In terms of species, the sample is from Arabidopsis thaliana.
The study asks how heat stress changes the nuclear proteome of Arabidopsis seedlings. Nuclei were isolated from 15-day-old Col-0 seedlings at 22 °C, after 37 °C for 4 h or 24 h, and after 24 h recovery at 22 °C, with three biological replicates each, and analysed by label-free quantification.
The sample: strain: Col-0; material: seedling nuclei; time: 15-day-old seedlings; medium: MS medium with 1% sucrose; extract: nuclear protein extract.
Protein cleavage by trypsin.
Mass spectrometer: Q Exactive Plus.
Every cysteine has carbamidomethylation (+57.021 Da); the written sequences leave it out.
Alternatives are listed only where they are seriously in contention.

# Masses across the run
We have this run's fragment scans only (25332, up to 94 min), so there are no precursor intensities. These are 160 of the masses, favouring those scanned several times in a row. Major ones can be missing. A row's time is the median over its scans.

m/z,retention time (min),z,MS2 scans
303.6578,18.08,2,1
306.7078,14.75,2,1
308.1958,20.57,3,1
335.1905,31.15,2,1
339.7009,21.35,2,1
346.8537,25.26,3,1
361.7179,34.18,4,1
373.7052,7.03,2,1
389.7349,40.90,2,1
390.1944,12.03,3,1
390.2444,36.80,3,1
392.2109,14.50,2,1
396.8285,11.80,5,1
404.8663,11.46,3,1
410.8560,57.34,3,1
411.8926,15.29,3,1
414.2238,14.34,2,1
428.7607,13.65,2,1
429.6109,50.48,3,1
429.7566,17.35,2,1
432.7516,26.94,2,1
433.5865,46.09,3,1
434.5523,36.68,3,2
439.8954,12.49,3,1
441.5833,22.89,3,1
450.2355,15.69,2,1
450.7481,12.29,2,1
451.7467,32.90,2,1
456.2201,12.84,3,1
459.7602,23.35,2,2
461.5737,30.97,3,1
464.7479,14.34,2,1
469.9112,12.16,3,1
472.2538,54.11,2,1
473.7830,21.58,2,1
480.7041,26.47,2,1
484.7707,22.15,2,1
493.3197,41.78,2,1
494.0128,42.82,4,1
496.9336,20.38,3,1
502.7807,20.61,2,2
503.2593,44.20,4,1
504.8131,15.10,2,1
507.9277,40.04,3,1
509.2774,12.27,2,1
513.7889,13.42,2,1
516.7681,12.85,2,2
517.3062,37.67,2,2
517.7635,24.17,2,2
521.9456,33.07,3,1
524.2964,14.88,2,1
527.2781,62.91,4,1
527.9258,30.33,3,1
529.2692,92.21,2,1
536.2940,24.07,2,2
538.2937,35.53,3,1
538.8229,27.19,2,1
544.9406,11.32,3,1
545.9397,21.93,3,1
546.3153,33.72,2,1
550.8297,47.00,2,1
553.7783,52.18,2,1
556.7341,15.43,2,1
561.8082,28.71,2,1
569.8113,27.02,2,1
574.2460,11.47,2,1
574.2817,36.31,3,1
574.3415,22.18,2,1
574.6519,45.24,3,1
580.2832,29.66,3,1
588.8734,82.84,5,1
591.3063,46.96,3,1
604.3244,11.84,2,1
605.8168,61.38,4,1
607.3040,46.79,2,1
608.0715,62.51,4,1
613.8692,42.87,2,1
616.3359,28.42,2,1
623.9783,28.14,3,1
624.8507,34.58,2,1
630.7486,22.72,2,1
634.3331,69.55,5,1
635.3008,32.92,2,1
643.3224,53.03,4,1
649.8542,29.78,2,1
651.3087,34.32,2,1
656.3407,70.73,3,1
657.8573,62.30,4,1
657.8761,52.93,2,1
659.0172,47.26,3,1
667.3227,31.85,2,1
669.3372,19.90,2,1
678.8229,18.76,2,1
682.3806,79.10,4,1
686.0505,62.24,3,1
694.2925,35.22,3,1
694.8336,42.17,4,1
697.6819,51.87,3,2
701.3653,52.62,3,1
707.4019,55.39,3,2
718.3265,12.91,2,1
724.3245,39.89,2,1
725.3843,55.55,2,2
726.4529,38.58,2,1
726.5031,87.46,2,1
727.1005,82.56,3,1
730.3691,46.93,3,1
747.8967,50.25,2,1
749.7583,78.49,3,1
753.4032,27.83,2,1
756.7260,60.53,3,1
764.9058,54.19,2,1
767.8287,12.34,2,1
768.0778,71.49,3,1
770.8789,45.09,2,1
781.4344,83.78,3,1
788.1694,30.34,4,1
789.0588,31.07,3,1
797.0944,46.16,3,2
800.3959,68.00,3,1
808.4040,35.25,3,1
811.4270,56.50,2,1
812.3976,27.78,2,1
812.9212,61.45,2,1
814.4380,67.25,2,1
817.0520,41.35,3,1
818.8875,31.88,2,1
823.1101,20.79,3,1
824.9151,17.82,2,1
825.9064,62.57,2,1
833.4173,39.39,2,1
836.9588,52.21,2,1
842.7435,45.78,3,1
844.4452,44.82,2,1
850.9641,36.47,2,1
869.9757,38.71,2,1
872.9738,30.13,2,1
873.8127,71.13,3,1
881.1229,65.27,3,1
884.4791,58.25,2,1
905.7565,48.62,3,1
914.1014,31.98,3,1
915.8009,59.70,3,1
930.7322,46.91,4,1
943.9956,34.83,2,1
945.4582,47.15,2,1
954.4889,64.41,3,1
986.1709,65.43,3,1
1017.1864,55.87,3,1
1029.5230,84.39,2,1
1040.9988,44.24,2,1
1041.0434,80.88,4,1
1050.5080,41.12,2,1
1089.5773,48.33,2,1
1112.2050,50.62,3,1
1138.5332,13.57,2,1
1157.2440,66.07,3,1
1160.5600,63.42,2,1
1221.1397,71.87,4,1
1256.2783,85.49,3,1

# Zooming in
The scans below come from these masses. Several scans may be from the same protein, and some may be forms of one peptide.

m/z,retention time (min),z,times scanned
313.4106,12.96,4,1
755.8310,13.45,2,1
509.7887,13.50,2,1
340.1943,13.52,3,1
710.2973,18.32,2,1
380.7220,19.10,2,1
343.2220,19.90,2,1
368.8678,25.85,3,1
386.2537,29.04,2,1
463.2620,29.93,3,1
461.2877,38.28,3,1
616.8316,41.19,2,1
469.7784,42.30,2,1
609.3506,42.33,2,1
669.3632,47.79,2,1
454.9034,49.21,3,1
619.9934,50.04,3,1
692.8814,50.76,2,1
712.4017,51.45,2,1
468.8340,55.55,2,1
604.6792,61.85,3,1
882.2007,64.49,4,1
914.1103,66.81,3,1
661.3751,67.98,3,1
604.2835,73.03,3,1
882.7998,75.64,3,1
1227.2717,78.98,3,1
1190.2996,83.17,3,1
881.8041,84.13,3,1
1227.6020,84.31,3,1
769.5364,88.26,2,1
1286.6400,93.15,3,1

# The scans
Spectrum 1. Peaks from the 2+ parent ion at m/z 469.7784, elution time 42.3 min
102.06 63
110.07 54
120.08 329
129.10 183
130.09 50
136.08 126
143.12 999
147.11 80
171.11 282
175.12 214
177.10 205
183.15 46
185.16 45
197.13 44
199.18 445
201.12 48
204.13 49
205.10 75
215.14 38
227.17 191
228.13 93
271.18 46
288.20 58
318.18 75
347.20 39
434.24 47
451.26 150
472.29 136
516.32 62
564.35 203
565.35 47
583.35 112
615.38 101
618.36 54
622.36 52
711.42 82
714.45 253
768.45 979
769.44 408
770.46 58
Rank 1: AVGFLYLR (confidence 0.99)
Protein: Pre-mRNA splicing factor SR-like 1 (SRL1, Q8RWB1)
Peak assignments: y1 = 175.12 | y2 = 288.20 | y3 = 451.26 | y4 = 564.35 | y5 = 711.42 | y6 = 768.45 | b2 = 171.11 | b3 = 228.13 | y2-17 = 271.18 | y3-17 = 434.24 | a2 = 143.12 | internal-GF-28 = 177.10 | internal-GF = 205.10 | internal-GFL = 318.18 | imm F = 120.08 | imm Y = 136.08

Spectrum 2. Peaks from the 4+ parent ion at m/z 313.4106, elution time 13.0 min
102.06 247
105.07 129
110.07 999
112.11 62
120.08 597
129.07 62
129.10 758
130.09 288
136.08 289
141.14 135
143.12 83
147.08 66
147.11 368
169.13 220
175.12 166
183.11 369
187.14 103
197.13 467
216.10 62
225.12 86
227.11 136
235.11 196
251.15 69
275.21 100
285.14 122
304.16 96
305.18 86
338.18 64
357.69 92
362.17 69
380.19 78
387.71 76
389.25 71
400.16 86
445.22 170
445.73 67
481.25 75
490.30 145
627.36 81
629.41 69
Rank 1: M[Oxidation]TLDFHTNKK (confidence 0.99)
Protein: Small ribosomal subunit protein eS17z (RPS17A, P49205) (or a close relative)
Peak assignments: y1 = 147.11 | y2 = 275.21 | y3 = 389.25 | y4 = 490.30 | y5 = 627.36 | y6^2 = 387.71 | y7^2 = 445.22 | b3 = 362.17 | y1-18 = 129.10 | y1-17 = 130.09 | y5-18^2 = 305.18 | internal-TN = 216.10 | internal-FH = 285.14 | internal-HTNK = 481.25 | imm H = 110.07 | imm F = 120.08

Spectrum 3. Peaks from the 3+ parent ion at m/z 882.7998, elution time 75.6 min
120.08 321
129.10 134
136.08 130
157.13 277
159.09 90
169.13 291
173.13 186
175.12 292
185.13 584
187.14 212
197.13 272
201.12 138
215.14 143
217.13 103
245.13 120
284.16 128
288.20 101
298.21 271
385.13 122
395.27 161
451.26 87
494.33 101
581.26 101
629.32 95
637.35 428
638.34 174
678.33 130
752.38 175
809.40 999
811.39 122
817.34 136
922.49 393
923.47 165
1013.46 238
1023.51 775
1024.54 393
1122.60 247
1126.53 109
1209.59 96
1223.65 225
Rank 1: AIIPVPFSTPDGDITVTIGDWYIR (confidence 0.99)
Protein: Monocopper oxidase-like protein SKU5 (SKU5, Q9SU40)
Peak assignments: y1 = 175.12 | y2 = 288.20 | y3 = 451.26 | y4 = 637.35 | y5 = 752.38 | y6 = 809.40 | y7 = 922.49 | y8 = 1023.51 | y9 = 1122.60 | y10 = 1223.65 | b2 = 185.13 | b3 = 298.21 | b4 = 395.27 | b5 = 494.33 | a2 = 157.13 | internal-PV-28 = 169.13 | internal-TV-28 = 173.13 | internal-IT-28 = 187.14 | internal-PV = 197.13 | internal-TV = 201.12 | internal-IT = 215.14 | internal-PDGD = 385.13 | imm F = 120.08 | imm Y = 136.08 | imm W = 159.09

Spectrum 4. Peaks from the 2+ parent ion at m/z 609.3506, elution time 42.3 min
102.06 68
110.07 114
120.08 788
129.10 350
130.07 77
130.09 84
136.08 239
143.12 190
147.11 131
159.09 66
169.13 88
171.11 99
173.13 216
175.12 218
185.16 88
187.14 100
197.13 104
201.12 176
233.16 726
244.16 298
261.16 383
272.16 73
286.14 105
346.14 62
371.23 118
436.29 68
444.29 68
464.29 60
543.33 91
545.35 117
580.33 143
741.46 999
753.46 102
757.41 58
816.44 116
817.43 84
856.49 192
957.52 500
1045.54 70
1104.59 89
Rank 1: IFTDPVTGLVR (confidence 0.99)
Protein: hypothetical protein (At3g18580, A0A384L859)
Peak assignments: y1 = 175.12 | y4 = 444.29 | y5 = 545.35 | y7 = 741.46 | y7^2 = 371.23 | y8 = 856.49 | y9 = 957.52 | y10 = 1104.59 | b2 = 261.16 | a2 = 233.16 | internal-GL-28 = 143.12 | internal-PV-28 = 169.13 | internal-GL = 171.11 | internal-VT-28 = 173.13 | internal-PV = 197.13 | internal-VT = 201.12 | imm F = 120.08

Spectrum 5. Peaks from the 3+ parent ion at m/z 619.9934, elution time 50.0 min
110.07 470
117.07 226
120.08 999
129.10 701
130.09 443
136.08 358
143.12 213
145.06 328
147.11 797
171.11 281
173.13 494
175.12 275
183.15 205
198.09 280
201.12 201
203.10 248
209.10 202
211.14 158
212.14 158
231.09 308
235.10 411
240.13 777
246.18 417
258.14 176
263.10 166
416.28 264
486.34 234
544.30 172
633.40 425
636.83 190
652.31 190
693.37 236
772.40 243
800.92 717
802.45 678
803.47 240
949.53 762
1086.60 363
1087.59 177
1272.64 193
Rank 1: GSLGSAIDAHFGSLEGLVK (confidence 0.99)
Protein: Superoxide dismutase [Mn] 1, mitochondrial (MSD1, O81235)
Peak assignments: y1 = 147.11 | y2 = 246.18 | y4 = 416.28 | y8 = 802.45 | y9 = 949.53 | y10 = 1086.60 | y12 = 1272.64 | y12^2 = 636.83 | y13^2 = 693.37 | y16^2 = 800.92 | b2 = 145.06 | b3 = 258.14 | b9 = 772.40 | y1-18 = 129.10 | y1-17 = 130.09 | b3-18 = 240.13 | a2 = 117.07 | internal-LG-28 = 143.12 | internal-LG = 171.11 | internal-SL-28 = 173.13 | internal-SL = 201.12 | internal-AH = 209.10 | imm H = 110.07 | imm F = 120.08

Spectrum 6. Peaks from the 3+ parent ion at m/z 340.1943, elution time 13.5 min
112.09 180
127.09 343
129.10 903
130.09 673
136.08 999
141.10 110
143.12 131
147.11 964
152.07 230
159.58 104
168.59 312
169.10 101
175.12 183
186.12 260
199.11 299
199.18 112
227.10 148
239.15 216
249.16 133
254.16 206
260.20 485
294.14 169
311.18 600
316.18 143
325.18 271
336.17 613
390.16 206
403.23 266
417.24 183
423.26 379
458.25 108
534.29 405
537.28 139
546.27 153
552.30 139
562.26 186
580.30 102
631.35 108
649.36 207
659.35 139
Rank 1: NVRPEYLK (confidence 0.99)
Protein: Superoxide dismutase [Mn] 1, mitochondrial (MSD1, O81235)
Peak assignments: y1 = 147.11 | y2 = 260.20 | y3 = 423.26 | y4 = 552.30 | y5^2 = 325.18 | y6^2 = 403.23 | y1-18 = 129.10 | y1-17 = 130.09 | y4-18 = 534.29 | y5-18 = 631.35 | y5-18^2 = 316.18 | a2 = 186.12 | internal-PE-28 = 199.11 | internal-PE = 227.10 | internal-RP = 254.16 | internal-PEY = 390.16 | imm R-17 = 112.09 | imm Y = 136.08

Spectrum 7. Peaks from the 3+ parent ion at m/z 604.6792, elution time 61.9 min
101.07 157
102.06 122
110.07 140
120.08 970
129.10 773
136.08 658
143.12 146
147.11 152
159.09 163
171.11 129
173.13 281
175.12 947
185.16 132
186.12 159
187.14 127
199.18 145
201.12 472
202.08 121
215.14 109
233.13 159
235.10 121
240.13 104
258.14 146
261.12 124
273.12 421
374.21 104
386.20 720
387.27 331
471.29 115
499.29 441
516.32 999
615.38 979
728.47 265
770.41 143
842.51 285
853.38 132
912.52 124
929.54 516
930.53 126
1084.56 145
Rank 1: ISGQIPSSISNLVELVR (confidence 0.99)
Protein: hypothetical protein (At5g23400, A0A178UCM8)
Peak assignments: y1 = 175.12 | y3 = 387.27 | y4 = 516.32 | y5 = 615.38 | y6 = 728.47 | y7 = 842.51 | y8 = 929.54 | b2 = 201.12 | b3 = 258.14 | b4 = 386.20 | b5 = 499.29 | b8 = 770.41 | b11 = 1084.56 | y8-17 = 912.52 | b3-18 = 240.13 | a2 = 173.13 | a5 = 471.29 | internal-SN = 202.08 | internal-SGQ = 273.12 | imm Q = 101.07 | imm E = 102.06

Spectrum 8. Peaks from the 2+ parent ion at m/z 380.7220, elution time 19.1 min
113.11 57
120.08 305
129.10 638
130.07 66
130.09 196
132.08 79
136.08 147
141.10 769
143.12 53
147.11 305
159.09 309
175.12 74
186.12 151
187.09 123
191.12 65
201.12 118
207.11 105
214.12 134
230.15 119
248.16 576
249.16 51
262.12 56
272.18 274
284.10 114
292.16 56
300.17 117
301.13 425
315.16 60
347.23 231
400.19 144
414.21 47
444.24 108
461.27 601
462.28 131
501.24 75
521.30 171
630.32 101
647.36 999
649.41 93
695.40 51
Rank 1: KNNGSIK (confidence 0.40); or KNGNSIK (confidence 0.20)
Peak assignments (first sequence): y1 = 147.11 | y3 = 347.23 | b4 = 414.21 | b5 = 501.24 | y1-18 = 129.10 | y1-17 = 130.09

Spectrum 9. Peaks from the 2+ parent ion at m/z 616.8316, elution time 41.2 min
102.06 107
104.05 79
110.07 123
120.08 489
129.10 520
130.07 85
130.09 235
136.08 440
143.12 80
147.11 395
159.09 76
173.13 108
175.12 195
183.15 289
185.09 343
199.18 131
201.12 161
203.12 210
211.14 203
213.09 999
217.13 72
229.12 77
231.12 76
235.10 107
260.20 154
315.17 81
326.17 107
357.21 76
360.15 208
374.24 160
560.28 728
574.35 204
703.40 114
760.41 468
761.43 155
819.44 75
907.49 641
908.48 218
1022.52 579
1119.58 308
Rank 1: IPDFGESLNLK (confidence 0.99)
Protein: hypothetical protein (At5g23400, A0A178UCM8)
Peak assignments: y1 = 147.11 | y2 = 260.20 | y3 = 374.24 | y5 = 574.35 | y6 = 703.40 | y7 = 760.41 | y8 = 907.49 | y9 = 1022.52 | y10 = 1119.58 | y10^2 = 560.28 | b2 = 211.14 | b3 = 326.17 | y1-18 = 129.10 | y1-17 = 130.09 | y3-17 = 357.21 | a2 = 183.15 | internal-SL-28 = 173.13 | internal-PD-28 = 185.09 | internal-SL = 201.12 | internal-PD = 213.09 | internal-SLN = 315.17 | internal-PDF = 360.15 | imm E = 102.06 | imm F = 120.08

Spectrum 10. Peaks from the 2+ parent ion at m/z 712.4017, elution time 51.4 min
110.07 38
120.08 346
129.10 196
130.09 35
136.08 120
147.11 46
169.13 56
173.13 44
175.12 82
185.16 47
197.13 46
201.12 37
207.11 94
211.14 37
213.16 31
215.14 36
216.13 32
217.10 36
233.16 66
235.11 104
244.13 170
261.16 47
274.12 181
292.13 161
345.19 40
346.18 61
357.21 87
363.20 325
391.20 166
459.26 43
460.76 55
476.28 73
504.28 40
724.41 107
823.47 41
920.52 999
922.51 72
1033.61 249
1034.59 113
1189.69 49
Rank 1: FSGVLPVSVYSLR (confidence 0.99)
Protein: hypothetical protein (At5g23400, A0A178UCM8)
Peak assignments: y1 = 175.12 | y6 = 724.41 | y7 = 823.47 | y8 = 920.52 | y8^2 = 460.76 | y9 = 1033.61 | y11 = 1189.69 | b2 = 235.11 | b3 = 292.13 | b4 = 391.20 | b5 = 504.28 | b2-18 = 217.10 | b3-18 = 274.12 | a2 = 207.11 | a4 = 363.20 | a5 = 476.28 | internal-PV-28 = 169.13 | internal-SL-28 = 173.13 | internal-VL-28 = 185.16 | internal-PV = 197.13 | internal-SL = 201.12 | internal-LP = 211.14 | internal-VL = 213.16 | internal-SGV = 244.13 | internal-SGVL = 357.21 | imm F = 120.08 | imm Y = 136.08

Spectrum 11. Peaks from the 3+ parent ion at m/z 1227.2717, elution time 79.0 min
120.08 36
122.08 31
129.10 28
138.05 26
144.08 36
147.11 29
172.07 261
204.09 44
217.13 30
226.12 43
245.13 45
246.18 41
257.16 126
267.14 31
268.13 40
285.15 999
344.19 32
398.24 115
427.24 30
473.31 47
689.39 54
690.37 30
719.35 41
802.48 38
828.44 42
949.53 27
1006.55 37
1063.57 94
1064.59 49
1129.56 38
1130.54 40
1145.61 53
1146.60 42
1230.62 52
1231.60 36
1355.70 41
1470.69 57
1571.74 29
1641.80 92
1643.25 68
Rank 1: NGIIPFVTVFHWDTPQDLEDEYGGFLSENIVK (confidence 0.90)
Protein: Beta-glucosidase 22 (BGLU22, Q9C8Y9)
Peak assignments: y1 = 147.11 | y2 = 246.18 | y4 = 473.31 | y6 = 689.39 | y7 = 802.48 | y8 = 949.53 | y9 = 1006.55 | y10 = 1063.57 | y12 = 1355.70 | y13 = 1470.69 | y28^2 = 1641.80 | b2 = 172.07 | b3 = 285.15 | b4 = 398.24 | y1-18 = 129.10 | b3-18 = 267.14 | b3-17 = 268.13 | a2 = 144.08 | a3 = 257.16 | internal-PF-28 = 217.13 | internal-PQ = 226.12 | internal-PF = 245.13 | imm F = 120.08

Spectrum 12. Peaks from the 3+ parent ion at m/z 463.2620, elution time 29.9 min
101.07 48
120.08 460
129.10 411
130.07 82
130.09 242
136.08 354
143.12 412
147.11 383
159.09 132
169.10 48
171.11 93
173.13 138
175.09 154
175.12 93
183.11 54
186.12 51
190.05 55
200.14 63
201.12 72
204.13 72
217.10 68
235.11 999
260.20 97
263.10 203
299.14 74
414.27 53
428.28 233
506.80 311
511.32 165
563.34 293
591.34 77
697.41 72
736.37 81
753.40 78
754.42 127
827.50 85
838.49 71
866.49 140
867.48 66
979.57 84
Rank 1: DFLGQGVRPSALK (confidence 0.90)
Protein: Beta-glucosidase 22 (BGLU22, Q9C8Y9)
Peak assignments: y1 = 147.11 | y2 = 260.20 | y8 = 827.50 | y10^2 = 506.80 | y11^2 = 563.34 | b2 = 263.10 | y1-18 = 129.10 | y1-17 = 130.09 | y4-17^2 = 201.12 | a2 = 235.11 | internal-LG-28 = 143.12 | internal-LG = 171.11 | imm Q = 101.07 | imm F = 120.08

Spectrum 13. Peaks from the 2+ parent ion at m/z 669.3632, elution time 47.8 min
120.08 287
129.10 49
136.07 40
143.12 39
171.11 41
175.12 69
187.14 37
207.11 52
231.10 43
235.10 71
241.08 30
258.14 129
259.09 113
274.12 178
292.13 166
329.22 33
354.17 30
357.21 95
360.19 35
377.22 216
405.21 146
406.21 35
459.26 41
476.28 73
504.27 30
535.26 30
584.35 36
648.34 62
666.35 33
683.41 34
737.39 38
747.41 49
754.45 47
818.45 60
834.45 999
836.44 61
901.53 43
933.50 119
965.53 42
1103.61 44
Rank 1: FSGLVPASFGSLR (confidence 0.99)
Protein: hypothetical protein (At5g23400, A0A178UCM8)
Peak assignments: y1 = 175.12 | y6 = 666.35 | y7 = 737.39 | y8 = 834.45 | y9 = 933.50 | y11 = 1103.61 | b2 = 235.10 | b3 = 292.13 | b4 = 405.21 | b5 = 504.27 | y6-18 = 648.34 | y7-18^2 = 360.19 | b3-18 = 274.12 | a2 = 207.11 | a4 = 377.22 | internal-GL-28 = 143.12 | internal-GL = 171.11 | internal-SGL = 258.14 | internal-SGLV = 357.21 | imm F = 120.08

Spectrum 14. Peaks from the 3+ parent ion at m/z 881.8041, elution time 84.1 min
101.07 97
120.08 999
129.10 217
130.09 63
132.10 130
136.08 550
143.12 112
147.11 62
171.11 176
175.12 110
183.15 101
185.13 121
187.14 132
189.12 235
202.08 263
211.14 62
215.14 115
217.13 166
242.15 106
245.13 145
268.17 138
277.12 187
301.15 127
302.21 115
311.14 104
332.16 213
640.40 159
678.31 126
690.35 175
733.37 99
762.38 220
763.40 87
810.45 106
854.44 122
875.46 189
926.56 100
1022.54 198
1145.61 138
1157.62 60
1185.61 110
Rank 1: LAM[Oxidation]VAM[Oxidation]LIFYFEAGQGKTPLGALGL (confidence 0.90)
Protein: Chlorophyll a-b binding protein, chloroplastic (AN1_LOCUS1714, A0A654EA44)
Peak assignments: y1 = 132.10 | y2 = 189.12 | y3 = 302.21 | y7 = 640.40 | y10 = 926.56 | b2 = 185.13 | b3 = 332.16 | b7 = 762.38 | b8 = 875.46 | b9 = 1022.54 | b10 = 1185.61 | y2-18 = 171.11 | b3-64 = 268.17 | internal-PL-28 = 183.15 | internal-PL = 211.14 | internal-LGA = 242.15 | internal-FE = 277.12 | imm Q = 101.07 | imm F = 120.08 | imm Y = 136.08

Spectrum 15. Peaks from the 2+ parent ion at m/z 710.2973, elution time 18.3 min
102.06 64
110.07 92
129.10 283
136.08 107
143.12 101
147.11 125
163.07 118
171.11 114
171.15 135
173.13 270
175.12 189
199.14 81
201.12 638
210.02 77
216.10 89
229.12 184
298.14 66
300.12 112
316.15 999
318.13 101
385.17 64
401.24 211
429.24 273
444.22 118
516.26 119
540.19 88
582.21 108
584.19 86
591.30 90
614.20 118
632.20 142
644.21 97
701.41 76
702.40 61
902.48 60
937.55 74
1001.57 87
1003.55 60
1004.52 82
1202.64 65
Rank 1: no confident match

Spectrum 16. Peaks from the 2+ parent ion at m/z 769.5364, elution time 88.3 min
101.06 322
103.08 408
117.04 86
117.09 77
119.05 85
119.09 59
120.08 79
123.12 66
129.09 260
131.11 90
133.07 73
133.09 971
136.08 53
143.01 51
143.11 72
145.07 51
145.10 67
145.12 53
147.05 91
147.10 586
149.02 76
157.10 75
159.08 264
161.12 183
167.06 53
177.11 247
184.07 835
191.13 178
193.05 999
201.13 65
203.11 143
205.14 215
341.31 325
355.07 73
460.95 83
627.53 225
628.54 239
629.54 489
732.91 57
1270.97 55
Rank 1: unknown

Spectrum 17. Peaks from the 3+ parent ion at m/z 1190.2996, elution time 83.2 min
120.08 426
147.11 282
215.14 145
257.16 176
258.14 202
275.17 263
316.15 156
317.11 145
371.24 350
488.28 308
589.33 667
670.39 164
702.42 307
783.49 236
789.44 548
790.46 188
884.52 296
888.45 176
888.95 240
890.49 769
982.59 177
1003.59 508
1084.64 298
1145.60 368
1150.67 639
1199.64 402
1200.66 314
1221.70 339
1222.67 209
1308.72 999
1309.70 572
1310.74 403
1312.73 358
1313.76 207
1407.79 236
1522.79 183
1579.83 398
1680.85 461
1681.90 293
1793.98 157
Rank 1: LTRPTTLTSLDLSDNFLTGDVSAFLTSLTNVQK (confidence 0.99)
Protein: hypothetical protein (At5g23400, A0A178UCM8)
Peak assignments: y1 = 147.11 | y2 = 275.17 | y4 = 488.28 | y5 = 589.33 | y6 = 702.42 | y7 = 789.44 | y8 = 890.49 | y9 = 1003.59 | y10 = 1150.67 | y11 = 1221.70 | y12 = 1308.72 | y13 = 1407.79 | y14 = 1522.79 | y15 = 1579.83 | y16 = 1680.85 | y17 = 1793.98 | b2 = 215.14 | b3 = 371.24 | b6 = 670.39 | b7 = 783.49 | b8 = 884.52 | b10 = 1084.64 | b11 = 1199.64 | b12 = 1312.73 | b16^2 = 888.45 | y2-18 = 257.16 | y2-17 = 258.14 | internal-SLD = 316.15 | internal-SDN = 317.11 | imm F = 120.08 | b16^2 M+1 = 888.95

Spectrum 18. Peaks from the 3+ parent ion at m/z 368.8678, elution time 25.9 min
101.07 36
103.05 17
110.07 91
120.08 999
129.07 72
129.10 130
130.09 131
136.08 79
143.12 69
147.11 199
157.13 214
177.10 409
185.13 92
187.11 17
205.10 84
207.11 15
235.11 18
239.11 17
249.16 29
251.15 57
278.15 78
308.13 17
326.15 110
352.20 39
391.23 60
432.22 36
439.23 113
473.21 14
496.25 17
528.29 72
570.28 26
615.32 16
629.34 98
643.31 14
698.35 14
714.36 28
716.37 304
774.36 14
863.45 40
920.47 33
Rank 1: IAGFSTHLMK (confidence 0.99)
Protein: Small ribosomal subunit protein eS17z (RPS17A, P49205) (or a close relative)
Peak assignments: y1 = 147.11 | y2 = 278.15 | y3 = 391.23 | y4 = 528.29 | y5 = 629.34 | y6 = 716.37 | y7 = 863.45 | y7^2 = 432.22 | y8 = 920.47 | y9^2 = 496.25 | b2 = 185.13 | b7 = 714.36 | y1-18 = 129.10 | y1-17 = 130.09 | a2 = 157.13 | internal-AG-28 = 101.07 | internal-AG = 129.07 | internal-GF-28 = 177.10 | internal-GF = 205.10 | internal-FS-28 = 207.11 | internal-FS = 235.11 | internal-TH = 239.11 | internal-HL = 251.15 | internal-STH-18 = 308.13 | internal-STH = 326.15 | internal-THL = 352.20 | internal-STHL = 439.23 | internal-FSTH = 473.21 | imm H = 110.07 | imm F = 120.08

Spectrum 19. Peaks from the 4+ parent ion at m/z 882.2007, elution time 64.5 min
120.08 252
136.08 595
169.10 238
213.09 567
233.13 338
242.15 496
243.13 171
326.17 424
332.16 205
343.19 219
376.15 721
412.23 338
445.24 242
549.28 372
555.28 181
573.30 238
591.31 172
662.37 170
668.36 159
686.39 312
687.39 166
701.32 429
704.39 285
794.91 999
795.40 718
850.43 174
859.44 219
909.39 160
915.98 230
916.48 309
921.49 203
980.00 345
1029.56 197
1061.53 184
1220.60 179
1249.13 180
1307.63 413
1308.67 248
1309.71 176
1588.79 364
Rank 1: IQTFTLPDLPYDYGALEPAISGEIMQIHHQK (confidence 0.99)
Protein: Superoxide dismutase [Mn] 1, mitochondrial (MSD1, O81235)
Peak assignments: y3 = 412.23 | y4 = 549.28 | y5 = 662.37 | y7 = 921.49 | y10 = 1220.60 | y11 = 1307.63 | y14^2 = 794.91 | y15^2 = 859.44 | y15^3 = 573.30 | y16^2 = 915.98 | y18^2 = 980.00 | y19^2 = 1061.53 | y22^2 = 1249.13 | b2 = 242.15 | b3 = 343.19 | b5 = 591.31 | b6 = 704.39 | b8 = 916.48 | b9 = 1029.56 | y15-18^2 = 850.43 | b3-17 = 326.17 | b6-18 = 686.39 | internal-PA = 169.10 | internal-PD = 213.09 | internal-LE = 243.13 | internal-PYD = 376.15 | internal-PDLPYD = 701.32 | imm F = 120.08 | imm Y = 136.08

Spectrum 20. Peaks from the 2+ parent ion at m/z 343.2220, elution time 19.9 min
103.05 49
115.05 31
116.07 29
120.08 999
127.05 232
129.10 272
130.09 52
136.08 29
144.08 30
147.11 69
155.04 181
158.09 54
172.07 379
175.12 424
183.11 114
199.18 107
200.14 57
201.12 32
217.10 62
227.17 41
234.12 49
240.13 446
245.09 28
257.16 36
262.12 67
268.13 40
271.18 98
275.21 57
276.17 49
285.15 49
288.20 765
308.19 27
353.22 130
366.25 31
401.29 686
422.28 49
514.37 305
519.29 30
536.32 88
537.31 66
Rank 1: GGGLLIR (confidence 0.45); or GGGIIIR (confidence 0.45)
Protein: hypothetical protein (AT9943_LOCUS11870, A0A7G2ES73)
Peak assignments (first sequence): y1 = 175.12 | y2 = 288.20 | y3 = 401.29 | y4 = 514.37 | b2 = 115.05 | b3 = 172.07 | b4 = 285.15 | y1-17 = 158.09 | y2-17 = 271.18 | a3 = 144.08 | a4 = 257.16

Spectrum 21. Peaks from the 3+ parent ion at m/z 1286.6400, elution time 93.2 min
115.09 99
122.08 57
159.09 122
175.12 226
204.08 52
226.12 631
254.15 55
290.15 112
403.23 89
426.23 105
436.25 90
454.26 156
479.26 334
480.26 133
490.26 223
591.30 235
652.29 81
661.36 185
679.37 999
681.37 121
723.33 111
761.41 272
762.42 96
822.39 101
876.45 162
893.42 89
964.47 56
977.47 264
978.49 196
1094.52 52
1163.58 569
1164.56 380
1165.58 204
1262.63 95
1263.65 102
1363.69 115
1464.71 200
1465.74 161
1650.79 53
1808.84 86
Rank 1: no confident match

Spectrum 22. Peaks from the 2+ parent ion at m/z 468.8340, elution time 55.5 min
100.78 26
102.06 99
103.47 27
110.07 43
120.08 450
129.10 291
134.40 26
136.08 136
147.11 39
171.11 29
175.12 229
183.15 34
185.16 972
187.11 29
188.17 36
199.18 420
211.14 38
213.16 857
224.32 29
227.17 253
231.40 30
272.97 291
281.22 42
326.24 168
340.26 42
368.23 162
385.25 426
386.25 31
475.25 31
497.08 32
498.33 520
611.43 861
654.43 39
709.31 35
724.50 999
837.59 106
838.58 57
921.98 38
Rank 1: VLILLPLR (confidence 0.99)
Protein: Protein NUCLEOLAR FACTOR 1 (NOF1, Q8H1E7)
Peak assignments: y1 = 175.12 | y3 = 385.25 | y4 = 498.33 | y5 = 611.43 | y6 = 724.50 | y7 = 837.59 | b2 = 213.16 | b3 = 326.24 | y3-17 = 368.23 | a2 = 185.16 | internal-LP-28 = 183.15 | internal-LI-28 = 199.18 | internal-LP = 211.14 | internal-LI = 227.17 | internal-LIL = 340.26

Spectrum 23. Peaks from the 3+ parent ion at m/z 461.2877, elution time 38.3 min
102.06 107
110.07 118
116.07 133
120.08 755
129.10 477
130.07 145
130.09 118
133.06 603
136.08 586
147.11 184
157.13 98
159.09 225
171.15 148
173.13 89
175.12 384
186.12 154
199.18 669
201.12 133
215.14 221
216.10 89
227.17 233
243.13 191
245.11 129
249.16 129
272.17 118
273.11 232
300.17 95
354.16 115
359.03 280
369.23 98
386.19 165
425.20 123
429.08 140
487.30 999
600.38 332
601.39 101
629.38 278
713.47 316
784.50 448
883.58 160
Rank 1: ILEE[Methyl]VAIIPSKR (confidence 0.45); or ILE[Methyl]EVAIIPSKR (confidence 0.45)
Protein: Small ribosomal subunit protein eS17z (RPS17A, P49205) (or a close relative)
Peak assignments (first sequence): y1 = 175.12 | y4 = 487.30 | y5 = 600.38 | y6 = 713.47 | y7 = 784.50 | y8 = 883.58 | b2 = 227.17 | a2 = 199.18 | imm E = 102.06

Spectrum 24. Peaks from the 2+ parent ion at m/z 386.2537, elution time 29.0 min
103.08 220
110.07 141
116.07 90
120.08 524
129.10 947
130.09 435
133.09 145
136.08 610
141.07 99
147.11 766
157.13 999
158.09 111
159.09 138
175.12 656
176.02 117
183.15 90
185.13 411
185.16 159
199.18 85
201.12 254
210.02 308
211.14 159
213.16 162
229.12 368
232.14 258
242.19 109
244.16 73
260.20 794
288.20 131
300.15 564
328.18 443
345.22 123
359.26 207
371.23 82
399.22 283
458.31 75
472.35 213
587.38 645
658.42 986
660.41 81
Rank 1: LADLVLK (confidence 0.98)
Protein: hypothetical protein (At3g18580, A0A384L859)
Peak assignments: y1 = 147.11 | y2 = 260.20 | y3 = 359.26 | y4 = 472.35 | y5 = 587.38 | y6 = 658.42 | b2 = 185.13 | b3 = 300.15 | y1-18 = 129.10 | y1-17 = 130.09 | y2-18 = 242.19 | a2 = 157.13 | internal-LV-28 = 185.16 | internal-DL-28 = 201.12 | internal-LV = 213.16 | internal-DL = 229.12 | internal-DLV = 328.18 | internal-ADLV = 399.22

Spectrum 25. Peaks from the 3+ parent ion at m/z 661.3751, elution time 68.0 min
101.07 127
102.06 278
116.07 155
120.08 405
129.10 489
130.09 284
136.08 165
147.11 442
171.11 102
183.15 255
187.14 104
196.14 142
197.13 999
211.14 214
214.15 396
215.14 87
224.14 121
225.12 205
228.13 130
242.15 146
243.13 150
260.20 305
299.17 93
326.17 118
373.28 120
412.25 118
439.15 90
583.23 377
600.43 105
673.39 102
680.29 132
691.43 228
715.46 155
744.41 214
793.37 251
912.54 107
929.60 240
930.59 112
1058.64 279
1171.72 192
Rank 1: QLEDDPLLETLDKVILK (confidence 0.99)
Protein: hypothetical protein (AT9943_LOCUS11870, A0A7G2ES73)
Peak assignments: y1 = 147.11 | y2 = 260.20 | y3 = 373.28 | y3^2 = 187.14 | y5 = 600.43 | y6 = 715.46 | y8 = 929.60 | y9 = 1058.64 | y10 = 1171.72 | y12^2 = 691.43 | b2 = 242.15 | y1-18 = 129.10 | y1-17 = 130.09 | b2-18 = 224.14 | b2-17 = 225.12 | b5-18 = 583.23 | b6-18 = 680.29 | b7-18 = 793.37 | a1 = 101.07 | a2 = 214.15 | internal-PL-28 = 183.15 | internal-TL-18 = 197.13 | internal-PL = 211.14 | internal-TL = 215.14 | internal-LE = 243.13 | imm E = 102.06

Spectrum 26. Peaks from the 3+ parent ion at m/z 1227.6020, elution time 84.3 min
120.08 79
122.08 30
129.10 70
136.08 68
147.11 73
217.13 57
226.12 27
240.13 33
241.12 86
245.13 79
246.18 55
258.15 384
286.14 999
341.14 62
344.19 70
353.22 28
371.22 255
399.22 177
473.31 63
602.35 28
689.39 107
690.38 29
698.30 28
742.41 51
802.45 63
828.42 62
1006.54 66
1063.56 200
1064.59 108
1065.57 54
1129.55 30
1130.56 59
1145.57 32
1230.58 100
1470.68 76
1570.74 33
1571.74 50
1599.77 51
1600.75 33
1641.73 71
Relative to scan 11, this peptide measures about 0.99 Da heavier. Recurring here: that scan's y1, y2, y4, y6, y9 and y10. Shifted by that mass: that scan's b3 to 286.14, b4 to 399.22.
Rank 1: N[Deamidated]GIIPFVTVFHWDTPQDLEDEYGGFLSENIVK (confidence 0.85)
Protein: Beta-glucosidase 22 (BGLU22, Q9C8Y9)
Peak assignments: y1 = 147.11 | y2 = 246.18 | y4 = 473.31 | y5 = 602.35 | y6 = 689.39 | y7 = 802.45 | y9 = 1006.54 | y10 = 1063.56 | y14 = 1599.77 | b3 = 286.14 | b4 = 399.22 | b7 = 742.41 | y1-18 = 129.10 | a3 = 258.15 | a4 = 371.22 | internal-PF-28 = 217.13 | internal-PQ = 226.12 | internal-PF = 245.13 | internal-PQD = 341.14 | internal-PQDLED = 698.30 | imm F = 120.08 | imm Y = 136.08

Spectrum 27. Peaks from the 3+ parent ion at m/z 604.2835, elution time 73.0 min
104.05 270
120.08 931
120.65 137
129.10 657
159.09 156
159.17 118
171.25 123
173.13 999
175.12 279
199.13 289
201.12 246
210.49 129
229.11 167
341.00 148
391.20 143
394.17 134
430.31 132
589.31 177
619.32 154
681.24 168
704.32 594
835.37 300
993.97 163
Rank 1: no reliable match

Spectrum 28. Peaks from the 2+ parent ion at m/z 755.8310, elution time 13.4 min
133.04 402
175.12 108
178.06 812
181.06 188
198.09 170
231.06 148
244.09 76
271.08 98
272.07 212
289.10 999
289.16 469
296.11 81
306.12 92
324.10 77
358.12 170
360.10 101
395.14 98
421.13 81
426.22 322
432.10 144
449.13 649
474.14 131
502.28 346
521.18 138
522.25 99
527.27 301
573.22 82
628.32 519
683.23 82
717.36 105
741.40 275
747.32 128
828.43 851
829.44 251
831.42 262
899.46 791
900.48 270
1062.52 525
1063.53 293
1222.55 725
Rank 1: CQCYASLTTHGGR (confidence 0.99)
Protein: Gibberellin-regulated protein 1 (GASA1, P46689)
Peak assignments: y1 = 175.12 | y3 = 289.16 | y4 = 426.22 | y5 = 527.27 | y6 = 628.32 | y7 = 741.40 | y8 = 828.43 | y9 = 899.46 | y10 = 1062.52 | y11 = 1222.55 | b2 = 289.10 | b3 = 449.13 | b5 = 683.23 | b2-18 = 271.08 | b2-17 = 272.07 | b3-17 = 432.10 | a1 = 133.04 | a3 = 421.13 | precursor-17^2 = 747.32 | internal-CY-28 = 296.11 | internal-CY = 324.10 | internal-CYA = 395.14

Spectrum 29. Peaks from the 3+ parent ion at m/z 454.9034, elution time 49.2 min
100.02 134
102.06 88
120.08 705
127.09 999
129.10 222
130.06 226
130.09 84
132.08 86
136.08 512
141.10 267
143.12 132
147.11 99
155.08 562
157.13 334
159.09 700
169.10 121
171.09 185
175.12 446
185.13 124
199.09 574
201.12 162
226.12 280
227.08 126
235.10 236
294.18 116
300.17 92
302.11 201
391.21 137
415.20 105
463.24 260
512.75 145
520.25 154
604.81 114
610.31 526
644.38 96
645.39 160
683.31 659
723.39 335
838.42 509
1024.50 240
Rank 1: GPALWDIFCKR (confidence 0.99)
Protein: Beta-glucosidase 22 (BGLU22, Q9C8Y9)
Peak assignments: y1 = 175.12 | y3 = 463.24 | y4 = 610.31 | y5 = 723.39 | y6 = 838.42 | y7 = 1024.50 | y7^2 = 512.75 | y9^2 = 604.81 | b2 = 155.08 | b3 = 226.12 | a2 = 127.09 | internal-PA-28 = 141.10 | internal-AL-28 = 157.13 | internal-PA = 169.10 | internal-AL = 185.13 | internal-LW = 300.17 | internal-WD = 302.11 | internal-LWD = 415.20 | imm F = 120.08 | imm W = 159.09

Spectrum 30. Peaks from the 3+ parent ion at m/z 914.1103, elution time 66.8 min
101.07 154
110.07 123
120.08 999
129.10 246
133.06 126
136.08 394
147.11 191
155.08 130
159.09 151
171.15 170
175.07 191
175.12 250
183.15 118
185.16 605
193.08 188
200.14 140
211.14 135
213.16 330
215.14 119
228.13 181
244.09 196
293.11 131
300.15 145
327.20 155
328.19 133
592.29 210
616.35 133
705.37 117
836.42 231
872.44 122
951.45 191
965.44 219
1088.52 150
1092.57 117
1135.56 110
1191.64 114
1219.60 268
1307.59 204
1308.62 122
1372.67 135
Rank 1: VLDFM[Oxidation]LGWHLDPTTFGDYPQIMK (confidence 0.60)
Protein: Beta-glucosidase 22 (BGLU22, Q9C8Y9), if the peptide is right
Peak assignments: y1 = 147.11 | y5 = 616.35 | y8 = 951.45 | b2 = 213.16 | b3 = 328.19 | y1-18 = 129.10 | a2 = 185.16 | internal-PTT = 300.15 | imm Q = 101.07 | imm H = 110.07 | imm F = 120.08 | imm Y = 136.08 | imm W = 159.09

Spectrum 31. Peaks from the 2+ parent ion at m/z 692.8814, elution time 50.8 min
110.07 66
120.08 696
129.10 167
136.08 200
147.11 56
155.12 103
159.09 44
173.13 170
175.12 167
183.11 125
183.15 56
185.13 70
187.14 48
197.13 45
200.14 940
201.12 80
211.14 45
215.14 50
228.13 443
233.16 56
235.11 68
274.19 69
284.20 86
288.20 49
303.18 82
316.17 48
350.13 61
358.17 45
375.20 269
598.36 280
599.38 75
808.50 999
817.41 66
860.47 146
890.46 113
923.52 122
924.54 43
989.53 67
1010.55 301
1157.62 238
Rank 1: NLFSDPLPVVGAR (confidence 0.99)
Protein: hypothetical protein (At5g23400, A0A178UCM8)
Peak assignments: y1 = 175.12 | y3 = 303.18 | y6 = 598.36 | y8 = 808.50 | y9 = 923.52 | y10 = 1010.55 | y11 = 1157.62 | b2 = 228.13 | b3 = 375.20 | b3-17 = 358.17 | a2 = 200.14 | internal-PL-28 = 183.15 | internal-PV = 197.13 | internal-PL = 211.14 | internal-FS = 235.11 | internal-FSD = 350.13 | imm F = 120.08

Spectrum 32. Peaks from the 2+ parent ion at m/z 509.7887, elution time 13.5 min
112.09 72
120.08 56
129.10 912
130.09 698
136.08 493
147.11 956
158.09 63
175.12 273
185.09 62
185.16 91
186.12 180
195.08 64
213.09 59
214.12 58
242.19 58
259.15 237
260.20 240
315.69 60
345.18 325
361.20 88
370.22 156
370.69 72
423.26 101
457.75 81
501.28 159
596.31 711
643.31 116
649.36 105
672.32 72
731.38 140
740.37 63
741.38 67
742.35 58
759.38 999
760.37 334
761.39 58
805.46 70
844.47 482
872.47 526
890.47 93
The same neutral mass as scan 6, at another charge and at about the same time. Recurring here: that scan's y1, y2 and y3.
Rank 1: NVRPEYLK (confidence 0.99)
Protein: Superoxide dismutase [Mn] 1, mitochondrial (MSD1, O81235)
Peak assignments: y1 = 147.11 | y2 = 260.20 | y3 = 423.26 | y5 = 649.36 | y6 = 805.46 | b2 = 214.12 | b3 = 370.22 | b5 = 596.31 | b6 = 759.38 | b7 = 872.47 | y1-18 = 129.10 | y1-17 = 130.09 | y2-18 = 242.19 | b6-18 = 741.38 | b6-17 = 742.35 | a2 = 186.12 | a7 = 844.47 | precursor-17^2 = 501.28 | imm R-17 = 112.09 | imm Y = 136.08

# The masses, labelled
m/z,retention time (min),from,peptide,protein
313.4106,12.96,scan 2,M[Oxidation]TLDFHTNKK,RPS17A (or a close relative)
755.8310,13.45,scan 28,CQCYASLTTHGGR,GASA1
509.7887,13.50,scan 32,NVRPEYLK,MSD1
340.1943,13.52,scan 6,NVRPEYLK,MSD1
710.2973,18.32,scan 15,not assigned,-
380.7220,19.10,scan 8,KNNGSIK (only a guess),-
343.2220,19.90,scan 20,GGGLLIR (I or L uncertain),hypothetical protein (A0A7G2ES73)
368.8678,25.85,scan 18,IAGFSTHLMK,RPS17A (or a close relative)
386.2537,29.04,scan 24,LADLVLK,hypothetical protein (A0A384L859)
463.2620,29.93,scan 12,DFLGQGVRPSALK,BGLU22
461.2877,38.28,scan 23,ILEE[Methyl]VAIIPSKR (site uncertain),RPS17A (or a close relative)
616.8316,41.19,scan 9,IPDFGESLNLK,hypothetical protein (A0A178UCM8)
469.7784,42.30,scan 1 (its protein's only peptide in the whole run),AVGFLYLR,SRL1 (rests on one peptide)
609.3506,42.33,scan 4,IFTDPVTGLVR,hypothetical protein (A0A384L859)
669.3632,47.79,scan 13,FSGLVPASFGSLR,hypothetical protein (A0A178UCM8)
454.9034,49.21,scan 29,GPALWDIFCKR,BGLU22
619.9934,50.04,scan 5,GSLGSAIDAHFGSLEGLVK,MSD1
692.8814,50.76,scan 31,NLFSDPLPVVGAR,hypothetical protein (A0A178UCM8)
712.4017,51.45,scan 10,FSGVLPVSVYSLR,hypothetical protein (A0A178UCM8)
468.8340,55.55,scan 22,VLILLPLR,NOF1
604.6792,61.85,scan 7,ISGQIPSSISNLVELVR,hypothetical protein (A0A178UCM8)
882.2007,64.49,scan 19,IQTFTLPDLPYDYGALEPAISGEIMQIHHQK,MSD1
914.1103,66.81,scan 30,VLDFM[Oxidation]LGWHLDPTTFGDYPQIMK (uncertain),"BGLU22, if the peptide is right"
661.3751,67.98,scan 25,QLEDDPLLETLDKVILK,hypothetical protein (A0A7G2ES73)
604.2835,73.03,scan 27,not assigned,-
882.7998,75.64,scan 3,AIIPVPFSTPDGDITVTIGDWYIR,SKU5
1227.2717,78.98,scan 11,NGIIPFVTVFHWDTPQDLEDEYGGFLSENIVK,BGLU22
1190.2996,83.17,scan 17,LTRPTTLTSLDLSDNFLTGDVSAFLTSLTNVQK,hypothetical protein (A0A178UCM8)
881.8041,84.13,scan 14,LAM[Oxidation]VAM[Oxidation]LIFYFEAGQGKTPLGALGL,"Chlorophyll a-b binding protein, chloroplastic (A0A654EA44)"
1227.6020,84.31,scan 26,N[Deamidated]GIIPFVTVFHWDTPQDLEDEYGGFLSENIVK,BGLU22
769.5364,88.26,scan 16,not assigned,-
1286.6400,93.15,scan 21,not assigned,-

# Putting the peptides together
- Scans 2, 18 and 23: 3 peptides of Small ribosomal subunit protein eS17z (RPS17A, P49205). These scans cover residues 24-45 and 50-59 of its 141 residues. Each could also come from a close relative.
- Scans 4 and 24: 2 peptides of hypothetical protein (At3g18580, A0A384L859). These scans cover residues 147-153 and 171-181 of its 217 residues.
- Scans 5, 6, 19 and 32: 3 peptides of Superoxide dismutase [Mn] 1, mitochondrial (MSD1, O81235). These scans cover residues 28-58, 123-141 and 204-211 of its 231 residues.
- Scans 7, 9, 10, 13, 17 and 31: 6 peptides of hypothetical protein (At5g23400, A0A178UCM8). These scans cover residues 168-180, 240-252, 310-322, 368-400, 461-471 and 480-496 of its 589 residues.
- Scans 11, 12, 26 and 29: 3 peptides of Beta-glucosidase 22 (BGLU22, Q9C8Y9). These scans cover residues 66-76, 148-179 and 508-520 of its 524 residues. Scan 30 may belong here too.
- Scans 20 and 25: 2 peptides of hypothetical protein (AT9943_LOCUS11870, A0A7G2ES73). These scans cover residues 116-122 and 268-284 of its 712 residues.